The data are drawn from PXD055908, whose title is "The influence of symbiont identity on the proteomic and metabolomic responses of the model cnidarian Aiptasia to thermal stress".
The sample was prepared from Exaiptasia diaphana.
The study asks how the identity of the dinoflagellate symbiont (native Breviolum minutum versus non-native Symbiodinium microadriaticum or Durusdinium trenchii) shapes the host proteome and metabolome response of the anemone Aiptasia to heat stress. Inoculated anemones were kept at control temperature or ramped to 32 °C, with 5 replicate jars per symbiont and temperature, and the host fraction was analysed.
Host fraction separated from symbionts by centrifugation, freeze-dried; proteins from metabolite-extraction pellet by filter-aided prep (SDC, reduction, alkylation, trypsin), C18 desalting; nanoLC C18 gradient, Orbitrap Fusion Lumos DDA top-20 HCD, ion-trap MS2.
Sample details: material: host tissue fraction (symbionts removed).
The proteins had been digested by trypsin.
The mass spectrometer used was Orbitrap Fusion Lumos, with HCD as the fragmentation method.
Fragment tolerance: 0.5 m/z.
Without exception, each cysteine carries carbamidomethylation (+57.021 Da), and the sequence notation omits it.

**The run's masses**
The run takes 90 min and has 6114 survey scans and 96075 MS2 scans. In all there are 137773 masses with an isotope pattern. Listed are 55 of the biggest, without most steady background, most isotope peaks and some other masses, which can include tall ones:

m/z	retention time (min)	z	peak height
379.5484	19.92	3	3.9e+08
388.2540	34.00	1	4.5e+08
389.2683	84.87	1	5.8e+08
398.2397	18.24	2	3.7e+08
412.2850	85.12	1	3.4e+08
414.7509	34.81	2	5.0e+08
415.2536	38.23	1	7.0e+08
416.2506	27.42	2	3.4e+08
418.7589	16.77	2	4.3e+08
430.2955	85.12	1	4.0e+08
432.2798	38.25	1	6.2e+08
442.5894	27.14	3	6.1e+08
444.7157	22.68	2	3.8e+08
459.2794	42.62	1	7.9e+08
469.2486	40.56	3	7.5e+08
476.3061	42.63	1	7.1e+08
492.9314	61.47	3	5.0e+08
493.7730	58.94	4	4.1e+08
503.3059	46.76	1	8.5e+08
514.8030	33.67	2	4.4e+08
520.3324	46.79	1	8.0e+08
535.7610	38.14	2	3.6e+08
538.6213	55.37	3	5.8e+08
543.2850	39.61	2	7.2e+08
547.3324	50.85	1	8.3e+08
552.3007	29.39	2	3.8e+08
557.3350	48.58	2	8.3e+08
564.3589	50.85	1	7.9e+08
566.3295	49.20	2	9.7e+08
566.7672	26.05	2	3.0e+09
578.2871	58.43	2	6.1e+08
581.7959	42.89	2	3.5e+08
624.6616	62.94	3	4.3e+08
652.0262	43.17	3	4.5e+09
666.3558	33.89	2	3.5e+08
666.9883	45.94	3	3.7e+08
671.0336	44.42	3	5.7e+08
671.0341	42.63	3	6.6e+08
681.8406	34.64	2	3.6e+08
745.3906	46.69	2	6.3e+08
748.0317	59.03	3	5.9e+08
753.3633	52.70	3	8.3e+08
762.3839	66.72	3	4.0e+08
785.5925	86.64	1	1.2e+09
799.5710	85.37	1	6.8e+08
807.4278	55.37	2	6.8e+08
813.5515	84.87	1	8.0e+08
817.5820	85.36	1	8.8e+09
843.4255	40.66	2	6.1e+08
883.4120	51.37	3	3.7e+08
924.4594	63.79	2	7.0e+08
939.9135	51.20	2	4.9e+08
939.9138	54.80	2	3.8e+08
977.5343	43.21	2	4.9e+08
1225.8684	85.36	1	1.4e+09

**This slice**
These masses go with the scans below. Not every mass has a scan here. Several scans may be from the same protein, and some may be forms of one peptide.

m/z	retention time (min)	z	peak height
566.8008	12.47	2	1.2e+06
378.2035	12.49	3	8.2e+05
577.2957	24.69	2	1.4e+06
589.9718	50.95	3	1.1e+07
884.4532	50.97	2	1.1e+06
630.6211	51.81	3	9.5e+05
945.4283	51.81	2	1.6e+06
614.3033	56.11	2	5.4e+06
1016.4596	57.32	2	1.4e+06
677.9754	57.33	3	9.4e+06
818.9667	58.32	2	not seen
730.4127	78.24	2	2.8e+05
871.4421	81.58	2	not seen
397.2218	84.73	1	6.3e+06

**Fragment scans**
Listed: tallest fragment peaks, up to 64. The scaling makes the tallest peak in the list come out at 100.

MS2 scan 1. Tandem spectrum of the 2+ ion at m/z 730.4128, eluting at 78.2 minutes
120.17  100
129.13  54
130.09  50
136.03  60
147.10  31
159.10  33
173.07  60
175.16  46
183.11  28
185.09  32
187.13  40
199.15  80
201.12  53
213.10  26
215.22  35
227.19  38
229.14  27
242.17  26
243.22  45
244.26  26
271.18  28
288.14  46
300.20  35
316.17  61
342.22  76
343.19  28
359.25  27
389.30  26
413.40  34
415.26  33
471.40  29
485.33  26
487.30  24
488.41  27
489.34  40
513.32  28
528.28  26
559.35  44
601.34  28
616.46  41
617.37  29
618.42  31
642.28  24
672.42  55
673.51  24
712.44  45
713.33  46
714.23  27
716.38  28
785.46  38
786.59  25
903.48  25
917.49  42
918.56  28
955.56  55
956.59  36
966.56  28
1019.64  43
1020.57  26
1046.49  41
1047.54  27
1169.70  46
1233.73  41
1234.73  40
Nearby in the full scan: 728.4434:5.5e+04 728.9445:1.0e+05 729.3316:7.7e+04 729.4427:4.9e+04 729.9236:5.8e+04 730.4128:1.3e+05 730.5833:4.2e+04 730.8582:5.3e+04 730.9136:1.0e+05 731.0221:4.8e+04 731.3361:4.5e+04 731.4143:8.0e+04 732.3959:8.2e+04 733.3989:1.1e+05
What each peak is: y1 +R (175.16), y2 +I (288.14), y3 +A (359.25), y4 +E (488.41), y5 +A (559.35), y6 +L (672.42), y7 +I (785.46), y9 +SM[Oxidation] (1019.64), y11 +DV (1233.73), b2 +LI (227.19), b3 +D (342.22), b5 +VS (528.28), y2-NH3 (271.18), a2 (199.15), y6+i (673.51), y7+i (786.59), y9+i (1020.57), y11+i (1234.73)
Match: LIDVSM[Oxidation]ILAEAIR
Assignment confidence: 0.99
Not ruled out: -
From: Ribose-phosphate pyrophosphokinase 2 (A0A913Y0V0)

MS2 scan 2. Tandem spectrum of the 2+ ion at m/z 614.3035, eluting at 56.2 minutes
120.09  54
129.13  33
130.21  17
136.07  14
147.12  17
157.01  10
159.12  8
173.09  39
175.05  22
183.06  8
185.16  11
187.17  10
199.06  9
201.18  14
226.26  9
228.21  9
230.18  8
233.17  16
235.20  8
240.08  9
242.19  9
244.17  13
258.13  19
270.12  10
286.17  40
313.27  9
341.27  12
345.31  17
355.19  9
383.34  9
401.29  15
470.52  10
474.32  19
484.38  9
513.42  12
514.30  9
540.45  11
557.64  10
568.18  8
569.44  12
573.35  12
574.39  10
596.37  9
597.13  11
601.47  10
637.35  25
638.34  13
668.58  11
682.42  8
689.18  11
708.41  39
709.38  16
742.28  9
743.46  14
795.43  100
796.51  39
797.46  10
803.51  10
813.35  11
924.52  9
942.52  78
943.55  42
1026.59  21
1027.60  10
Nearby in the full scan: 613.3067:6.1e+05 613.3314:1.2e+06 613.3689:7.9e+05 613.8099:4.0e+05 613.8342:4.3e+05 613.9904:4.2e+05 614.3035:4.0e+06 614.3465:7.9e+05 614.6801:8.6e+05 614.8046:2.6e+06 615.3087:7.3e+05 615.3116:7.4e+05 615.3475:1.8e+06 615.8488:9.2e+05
What each peak is: y1 +R (175.05), y3 +AV (345.31), y4 +E (474.32), y5 +Y (637.35), y6 +A (708.41), y7 +S (795.43), y8 +F (942.52), b2 +DG (173.09), b3 +L (286.17), y8-H2O (924.52), b6-H2O (573.35), a3 (258.13), imm. F (120.09), imm. Y (136.07), y5+i (638.34), y6+i (709.38), y7+i (796.51), y8+i (943.55)
Match: DGLFSAYEAVR
Assignment confidence: 0.99
Not ruled out: -
From: Coactosin-like protein (A0A913WRA1)

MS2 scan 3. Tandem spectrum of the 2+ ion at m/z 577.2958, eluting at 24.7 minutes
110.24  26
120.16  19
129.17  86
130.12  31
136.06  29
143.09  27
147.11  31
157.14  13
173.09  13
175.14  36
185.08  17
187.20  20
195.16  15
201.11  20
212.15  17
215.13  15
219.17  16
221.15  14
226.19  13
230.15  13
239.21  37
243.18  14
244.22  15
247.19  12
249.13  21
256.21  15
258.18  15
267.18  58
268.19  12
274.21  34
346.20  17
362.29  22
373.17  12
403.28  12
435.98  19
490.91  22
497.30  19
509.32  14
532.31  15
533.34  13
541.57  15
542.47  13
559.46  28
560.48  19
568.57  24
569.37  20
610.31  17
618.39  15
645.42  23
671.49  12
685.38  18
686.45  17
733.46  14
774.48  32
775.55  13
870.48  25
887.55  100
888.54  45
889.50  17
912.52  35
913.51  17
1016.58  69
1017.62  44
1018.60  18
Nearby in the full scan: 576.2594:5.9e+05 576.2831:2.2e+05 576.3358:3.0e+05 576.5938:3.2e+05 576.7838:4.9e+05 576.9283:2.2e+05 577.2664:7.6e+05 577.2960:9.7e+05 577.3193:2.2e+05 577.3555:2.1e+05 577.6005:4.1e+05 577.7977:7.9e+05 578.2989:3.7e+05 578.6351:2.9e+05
What each peak is: y1 +R (175.14), y2 +V (274.21), y3 +E (403.28), y4 +E (532.31), y5 +L (645.42), y6 +E (774.48), y7 +L (887.55), y8 +E (1016.58), b2 +HE (267.18), b4 +LE (509.32), y1-H2O (157.14), y2-H2O (256.21), y7-NH3 (870.48), b2-H2O (249.13), b3-H2O (362.29), b6-H2O (733.46), a2 (239.21), p-H2O²⁺ (568.57), y6+i (775.55), y7+i (888.54), y8+i (1017.62)
Match: HELELEEVR
Assignment confidence: 0.99
Not ruled out: -
From: Coactosin-like protein (A0A913WRA1)

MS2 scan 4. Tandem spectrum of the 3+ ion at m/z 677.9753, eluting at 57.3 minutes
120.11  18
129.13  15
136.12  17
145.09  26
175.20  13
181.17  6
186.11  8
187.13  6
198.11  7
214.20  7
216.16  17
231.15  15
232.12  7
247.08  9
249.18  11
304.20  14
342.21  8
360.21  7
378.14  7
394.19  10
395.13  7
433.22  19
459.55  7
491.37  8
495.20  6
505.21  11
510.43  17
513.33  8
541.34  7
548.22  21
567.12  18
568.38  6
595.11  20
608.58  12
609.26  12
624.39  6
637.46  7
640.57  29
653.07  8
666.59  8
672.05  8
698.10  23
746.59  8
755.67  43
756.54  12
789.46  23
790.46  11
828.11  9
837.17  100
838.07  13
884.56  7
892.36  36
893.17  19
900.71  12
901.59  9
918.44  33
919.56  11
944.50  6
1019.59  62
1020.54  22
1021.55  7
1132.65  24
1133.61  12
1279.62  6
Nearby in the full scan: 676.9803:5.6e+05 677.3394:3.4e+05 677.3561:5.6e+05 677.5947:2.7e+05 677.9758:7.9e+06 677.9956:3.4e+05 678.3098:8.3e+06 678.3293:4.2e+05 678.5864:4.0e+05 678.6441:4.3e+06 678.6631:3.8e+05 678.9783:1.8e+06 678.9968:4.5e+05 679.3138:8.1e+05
What each peak is: y1 +R (175.20), y2 +E (304.20), y3 +E (433.22), y4 +D (548.22), y6 +LK (789.46), y7 +E (918.44), y8 +T (1019.59), y8²⁺ (510.43), y9 +L (1132.65), y9²⁺ (567.12), y10 +F (1279.62), y10²⁺ (640.57), y11²⁺ +D (698.10), y12²⁺ +D (755.67), y13²⁺ +Y (837.17), y15²⁺ +SQ (944.50), b2 +SG (145.09), b4 +SQ (360.21), y12-H2O²⁺ (746.59), y13-H2O²⁺ (828.11), b3-H2O (214.20), b4-H2O (342.21), b5-H2O (505.21), a5 (495.20), p-H2O³⁺ (672.05), imm. F (120.11), imm. Y (136.12), y6+i (790.46), y7+i (919.56), y8+i (1020.54), y9+i (1133.61)
Match: SGSQYDDFLTELKDEER
Assignment confidence: 0.99
Not ruled out: -
From: Coactosin-like protein (A0A913WRA1)

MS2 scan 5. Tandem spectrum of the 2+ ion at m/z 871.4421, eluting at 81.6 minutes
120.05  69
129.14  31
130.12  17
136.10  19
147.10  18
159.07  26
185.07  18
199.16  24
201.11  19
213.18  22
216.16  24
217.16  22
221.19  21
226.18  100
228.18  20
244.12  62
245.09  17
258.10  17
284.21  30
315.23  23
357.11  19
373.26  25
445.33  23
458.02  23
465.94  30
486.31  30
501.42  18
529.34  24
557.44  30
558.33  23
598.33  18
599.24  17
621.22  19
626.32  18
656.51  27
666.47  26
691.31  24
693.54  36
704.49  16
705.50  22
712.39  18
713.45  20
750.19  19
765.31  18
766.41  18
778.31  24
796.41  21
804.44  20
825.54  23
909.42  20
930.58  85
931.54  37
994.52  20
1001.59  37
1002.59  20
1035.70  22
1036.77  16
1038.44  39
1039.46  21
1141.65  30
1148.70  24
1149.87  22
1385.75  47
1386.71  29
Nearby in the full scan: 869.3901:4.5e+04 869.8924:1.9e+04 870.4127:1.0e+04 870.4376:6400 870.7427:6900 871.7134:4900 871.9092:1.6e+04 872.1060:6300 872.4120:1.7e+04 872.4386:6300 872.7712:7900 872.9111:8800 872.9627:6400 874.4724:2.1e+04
What each peak is: y1 +K (147.10), y6 (666.47), y7 +V (765.31), y9 +ND (994.52), y10 +F (1141.65), y12 +PF (1385.75), y12²⁺ (693.54), y13²⁺ +L (750.19), b3 +GSV (244.12), b4 +L (357.11), y1-H2O (129.14), y5-H2O (501.42), b3-H2O (226.18), a3 or y2-H2O (216.16), imm. F (120.05), y12+i (1386.71)
Match: GSVLPFFNDVFDGLSK
Assignment confidence: 0.90
Not ruled out: -
From: Protein VAC14 homolog (A0A913XWM9)

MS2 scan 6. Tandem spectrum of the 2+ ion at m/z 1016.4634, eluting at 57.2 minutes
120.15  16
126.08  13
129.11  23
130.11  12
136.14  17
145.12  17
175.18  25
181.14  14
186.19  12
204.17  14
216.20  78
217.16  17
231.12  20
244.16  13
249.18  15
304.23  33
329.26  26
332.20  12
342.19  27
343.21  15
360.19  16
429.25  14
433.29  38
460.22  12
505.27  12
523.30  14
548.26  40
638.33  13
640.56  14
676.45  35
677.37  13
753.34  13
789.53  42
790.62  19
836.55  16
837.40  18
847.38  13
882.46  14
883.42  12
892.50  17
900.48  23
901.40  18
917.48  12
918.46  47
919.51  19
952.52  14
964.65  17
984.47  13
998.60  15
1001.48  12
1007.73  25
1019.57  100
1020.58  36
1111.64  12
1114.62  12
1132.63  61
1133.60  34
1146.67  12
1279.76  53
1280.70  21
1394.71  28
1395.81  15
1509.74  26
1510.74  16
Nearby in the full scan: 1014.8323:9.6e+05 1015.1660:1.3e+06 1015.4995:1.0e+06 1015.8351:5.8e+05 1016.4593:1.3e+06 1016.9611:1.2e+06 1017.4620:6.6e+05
The same neutral mass as scan 4, in a different charge state and at about the same time. The peaks in common include that scan's y3, y4, y6, y7, y8, y9, y10 and y10²⁺.
What each peak is: y1 +R (175.18), y2 +E (304.23), y3 +E (433.29), y4 +D (548.26), y5 +K (676.45), y6 +L (789.53), y7 +E (918.46), y8 +T (1019.57), y9 +L (1132.63), y10 +F (1279.76), y10²⁺ (640.56), y11 +D (1394.71), y12 +D (1509.74), b2 +SG (145.12), b4 +SQ (360.19), b5 +Y (523.30), b6 +D (638.33), b7 +D (753.34), b4-H2O (342.19), b5-H2O (505.27), b8-H2O (882.46), a3 (204.17), a4 (332.20), b8 or y7-H2O (900.48), b10 or y9-H2O (1114.62), p-H2O²⁺ (1007.73), imm. F (120.15), imm. Y (136.14), y5+i (677.37), y6+i (790.62), y7+i (919.51), y8+i (1020.58), y9+i (1133.60), y10+i (1280.70), y11+i (1395.81), y12+i (1510.74)
Match: SGSQYDDFLTELKDEER
Assignment confidence: 0.99
Not ruled out: -
From: Coactosin-like protein (A0A913WRA1)

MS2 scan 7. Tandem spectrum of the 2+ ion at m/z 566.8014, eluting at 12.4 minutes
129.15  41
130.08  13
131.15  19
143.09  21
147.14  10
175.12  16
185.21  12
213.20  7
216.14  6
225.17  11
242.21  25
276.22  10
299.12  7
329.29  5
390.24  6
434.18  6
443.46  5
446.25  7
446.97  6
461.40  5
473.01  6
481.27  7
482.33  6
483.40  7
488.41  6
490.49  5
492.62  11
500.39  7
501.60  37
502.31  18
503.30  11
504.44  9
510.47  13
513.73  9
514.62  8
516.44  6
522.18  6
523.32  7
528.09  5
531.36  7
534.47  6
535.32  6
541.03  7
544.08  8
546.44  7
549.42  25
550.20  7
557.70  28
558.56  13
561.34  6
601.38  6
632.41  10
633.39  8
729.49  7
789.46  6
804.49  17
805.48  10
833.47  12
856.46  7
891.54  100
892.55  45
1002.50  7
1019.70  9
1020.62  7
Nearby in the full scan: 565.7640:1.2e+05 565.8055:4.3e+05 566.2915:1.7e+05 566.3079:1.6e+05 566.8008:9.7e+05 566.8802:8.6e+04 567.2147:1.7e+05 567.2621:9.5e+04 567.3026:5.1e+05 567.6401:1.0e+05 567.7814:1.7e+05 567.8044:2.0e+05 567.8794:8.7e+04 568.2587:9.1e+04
What each peak is: y1 +R (175.12), y3 +SK (390.24), y5 +EL (632.41), y7 +GD (804.49), y8 +S (891.54), y8²⁺ (446.25), y9 +Q (1019.70), y9²⁺ (510.47), b2 +IQ (242.21), b3 +S (329.29), y6-H2O (729.49), y9-NH3 (1002.50), y9-H2O²⁺ (501.60), b2-NH3 (225.17), b5-H2O (483.40), p-H2O²⁺ (557.70), y7+i (805.48), y8+i (892.55), y9+i (1020.62)
Match: IQSGDELSKR
Assignment confidence: 0.90
Not ruled out: -
From: Coactosin-like protein (A0A913WRA1)

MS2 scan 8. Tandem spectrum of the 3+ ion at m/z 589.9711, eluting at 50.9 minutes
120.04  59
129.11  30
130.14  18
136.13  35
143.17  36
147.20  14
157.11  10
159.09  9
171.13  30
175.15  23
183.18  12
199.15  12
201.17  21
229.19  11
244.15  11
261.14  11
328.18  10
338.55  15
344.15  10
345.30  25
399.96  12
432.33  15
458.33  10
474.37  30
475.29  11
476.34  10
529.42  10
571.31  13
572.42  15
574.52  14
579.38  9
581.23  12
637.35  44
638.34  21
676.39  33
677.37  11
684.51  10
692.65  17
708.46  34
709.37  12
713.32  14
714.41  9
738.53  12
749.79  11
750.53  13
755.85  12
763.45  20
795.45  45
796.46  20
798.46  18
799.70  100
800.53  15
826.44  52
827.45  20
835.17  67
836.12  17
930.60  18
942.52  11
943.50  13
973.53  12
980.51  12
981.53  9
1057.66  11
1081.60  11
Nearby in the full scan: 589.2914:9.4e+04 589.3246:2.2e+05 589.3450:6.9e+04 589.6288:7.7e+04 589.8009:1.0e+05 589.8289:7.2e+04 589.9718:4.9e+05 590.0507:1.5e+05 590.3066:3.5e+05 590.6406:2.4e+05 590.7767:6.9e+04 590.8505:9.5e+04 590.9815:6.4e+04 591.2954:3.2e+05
Relative to scan 2, the neutral mass is about 540.30 Da heavier. Recurring here: that scan's y1, y3, y4, y5, y6, y7 and y8. Moved by the same mass: scan 2's b2 to 713.32 (b7 here), b3 to 826.44 (b8 here).
What each peak is: y1 +R (175.15), y3 +AV (345.30), y4 +E (474.37), y5 +Y (637.35), y6 +A (708.46), y7 +S (795.45), y8 +F (942.52), y12²⁺ (692.65), y13²⁺ +D (749.79), y14²⁺ +V (799.70), y15²⁺ +A (835.17), b2 +VA (171.13), b7 (713.32), b8 +L (826.44), b9 +F (973.53), y1-H2O (157.11), a2 (143.17), imm. F (120.04), imm. Y (136.13), y4+i (475.29), y6+i (709.37), y7+i (796.46), b8+i (827.45)
Match: VAVDRDGLFSAYEAVR
Assignment confidence: 0.99
Not ruled out: -
From: Coactosin-like protein (A0A913WRA1)

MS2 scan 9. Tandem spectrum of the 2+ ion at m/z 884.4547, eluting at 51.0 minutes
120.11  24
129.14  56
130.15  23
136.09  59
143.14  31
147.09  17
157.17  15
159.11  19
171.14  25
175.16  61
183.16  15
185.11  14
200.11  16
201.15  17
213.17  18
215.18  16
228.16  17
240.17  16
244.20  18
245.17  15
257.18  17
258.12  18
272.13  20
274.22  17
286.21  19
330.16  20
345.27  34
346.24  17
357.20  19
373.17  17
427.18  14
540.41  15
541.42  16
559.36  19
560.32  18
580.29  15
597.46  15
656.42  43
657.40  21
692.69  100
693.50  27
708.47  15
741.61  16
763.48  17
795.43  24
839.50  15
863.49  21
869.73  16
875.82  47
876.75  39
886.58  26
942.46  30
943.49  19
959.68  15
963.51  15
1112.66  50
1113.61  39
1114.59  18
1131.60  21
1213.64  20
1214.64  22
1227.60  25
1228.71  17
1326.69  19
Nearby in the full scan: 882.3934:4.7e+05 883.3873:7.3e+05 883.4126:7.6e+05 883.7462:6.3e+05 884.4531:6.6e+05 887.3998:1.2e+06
Same neutral mass as scan 8, at another charge and at about the same time. Shared peaks include that scan's b2, y1, y3, y6, y7, y8 and y12²⁺.
What each peak is: y1 +R (175.16), y2 +V (274.22), y3 +A (345.27), y6 +AYE (708.47), y7 +S (795.43), y8 +F (942.46), y10 +GL (1112.66), y11 +D (1227.60), y12²⁺ +R (692.69), b2 +VA (171.14), b5 +VDR (541.42), b6 +D (656.42), b11 (1131.60), y1-H2O (157.17), y2-NH3 (257.18), a2 (143.14), a4 (357.20), p-H2O²⁺ (875.82), imm. F (120.11), imm. Y (136.09), b6+i (657.40), y8+i (943.49), y10+i (1113.61), y11+i (1228.71)
Match: VAVDRDGLFSAYEAVR
Assignment confidence: 0.99
Not ruled out: -
From: Coactosin-like protein (A0A913WRA1)

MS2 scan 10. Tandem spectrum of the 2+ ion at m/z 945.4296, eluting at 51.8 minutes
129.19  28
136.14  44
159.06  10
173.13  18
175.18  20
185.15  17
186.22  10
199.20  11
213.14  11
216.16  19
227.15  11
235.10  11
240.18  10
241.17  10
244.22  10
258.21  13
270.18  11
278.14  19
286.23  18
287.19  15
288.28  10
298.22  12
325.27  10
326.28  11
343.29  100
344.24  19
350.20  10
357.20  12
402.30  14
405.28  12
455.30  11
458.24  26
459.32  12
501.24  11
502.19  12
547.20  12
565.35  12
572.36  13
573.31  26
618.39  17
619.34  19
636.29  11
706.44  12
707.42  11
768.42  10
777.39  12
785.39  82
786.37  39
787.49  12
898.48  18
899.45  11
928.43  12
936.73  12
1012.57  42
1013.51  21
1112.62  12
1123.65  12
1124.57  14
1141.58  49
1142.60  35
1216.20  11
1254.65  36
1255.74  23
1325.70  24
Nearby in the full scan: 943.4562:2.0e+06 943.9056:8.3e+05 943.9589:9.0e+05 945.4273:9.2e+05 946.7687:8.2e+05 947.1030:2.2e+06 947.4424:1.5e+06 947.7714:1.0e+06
What each peak is: y1 +R (175.18), y3 +PA (343.29), y4 +D (458.24), y5 +D (573.31), y7 +PD (785.39), y8 +L (898.48), y9 +N (1012.57), y10 +E (1141.58), y11 +I (1254.65), y12 +A (1325.70), b3 +DAY (350.20), b5 +NT (565.35), b6 +A (636.29), y3-H2O (325.27), y3-NH3 (326.28), y10-NH3 (1124.57), b5-H2O (547.20), b6-H2O (618.39), b6-NH3 (619.34), a2 (159.06), p-H2O²⁺ (936.73), imm. Y (136.14), y7+i (786.37), y8+i (899.45), y9+i (1013.51), y10+i (1142.60), y11+i (1255.74)
Match: DAYNTAIENLPDDDPAR
Assignment confidence: 0.99
Not ruled out: -
From: Uncharacterized protein (A0A913XLG6)

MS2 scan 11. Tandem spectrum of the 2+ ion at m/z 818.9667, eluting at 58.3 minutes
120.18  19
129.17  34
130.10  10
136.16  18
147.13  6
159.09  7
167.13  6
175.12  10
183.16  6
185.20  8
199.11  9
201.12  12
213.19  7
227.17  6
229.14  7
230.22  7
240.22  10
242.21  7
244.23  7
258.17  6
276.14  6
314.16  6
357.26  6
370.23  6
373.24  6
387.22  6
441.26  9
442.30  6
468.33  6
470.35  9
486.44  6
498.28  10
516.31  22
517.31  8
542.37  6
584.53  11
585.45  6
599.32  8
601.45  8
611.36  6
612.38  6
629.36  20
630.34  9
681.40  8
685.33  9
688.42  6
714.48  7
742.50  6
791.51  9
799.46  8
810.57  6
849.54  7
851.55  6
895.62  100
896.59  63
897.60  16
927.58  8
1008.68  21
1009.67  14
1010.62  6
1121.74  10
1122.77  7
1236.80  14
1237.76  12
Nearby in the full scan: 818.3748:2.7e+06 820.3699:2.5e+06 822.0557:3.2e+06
What each peak is: y1 +R (175.12), y5 (584.53), y6 +T (685.33), y8 +PL (895.62), y9 +L (1008.68), y10 +L (1121.74), y11 +D (1236.80), b4 (516.31), b5 +L (629.36), b6 +L (742.50), y4-NH3 (470.35), b4-H2O (498.28), b5-H2O (611.36), b5-NH3 (612.38), a5 (601.45), a6 (714.48), b4+i (517.31), y5+i (585.45), b5+i (630.34), y8+i (896.59), y9+i (1009.67), y11+i (1237.76)
Match: [Acetyl]-TEKDLLPLTPNVVR
Assignment confidence: 0.99
Not ruled out: -
From: Protein VAC14 homolog (A0A913XWM9)

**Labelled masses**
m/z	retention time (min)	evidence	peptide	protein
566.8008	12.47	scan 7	IQSGDELSKR	Coactosin-like protein (A0A913WRA1)
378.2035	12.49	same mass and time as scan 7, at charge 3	IQSGDELSKR	Coactosin-like protein (A0A913WRA1)
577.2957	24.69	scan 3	HELELEEVR	Coactosin-like protein (A0A913WRA1)
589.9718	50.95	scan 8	VAVDRDGLFSAYEAVR	Coactosin-like protein (A0A913WRA1)
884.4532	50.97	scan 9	VAVDRDGLFSAYEAVR	Coactosin-like protein (A0A913WRA1)
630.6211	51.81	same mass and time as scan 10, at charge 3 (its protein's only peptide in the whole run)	DAYNTAIENLPDDDPAR	Uncharacterized protein (A0A913XLG6) (rests on one peptide)
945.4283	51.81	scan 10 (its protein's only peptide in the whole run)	DAYNTAIENLPDDDPAR	Uncharacterized protein (A0A913XLG6) (rests on one peptide)
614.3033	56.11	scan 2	DGLFSAYEAVR	Coactosin-like protein (A0A913WRA1)
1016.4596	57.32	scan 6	SGSQYDDFLTELKDEER	Coactosin-like protein (A0A913WRA1)
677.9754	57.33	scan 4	SGSQYDDFLTELKDEER	Coactosin-like protein (A0A913WRA1)
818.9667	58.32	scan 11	[Acetyl]-TEKDLLPLTPNVVR	Protein VAC14 homolog (A0A913XWM9)
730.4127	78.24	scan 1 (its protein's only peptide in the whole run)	LIDVSM[Oxidation]ILAEAIR	Ribose-phosphate pyrophosphokinase 2 (A0A913Y0V0) (rests on one peptide)
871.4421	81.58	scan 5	GSVLPFFNDVFDGLSK	Protein VAC14 homolog (A0A913XWM9)
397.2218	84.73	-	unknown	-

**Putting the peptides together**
- Scans 2, 3, 4, 6, 7, 8 and 9: 5 peptides of Coactosin-like protein (A0A913WRA1). These scans cover residues 2-17, 41-57, 64-73 and 118-126 of its 141 residues.
- Scans 5 and 11: 2 peptides of Protein VAC14 homolog (A0A913XWM9). These scans cover residues 2-15 and 125-140 of its 724 residues.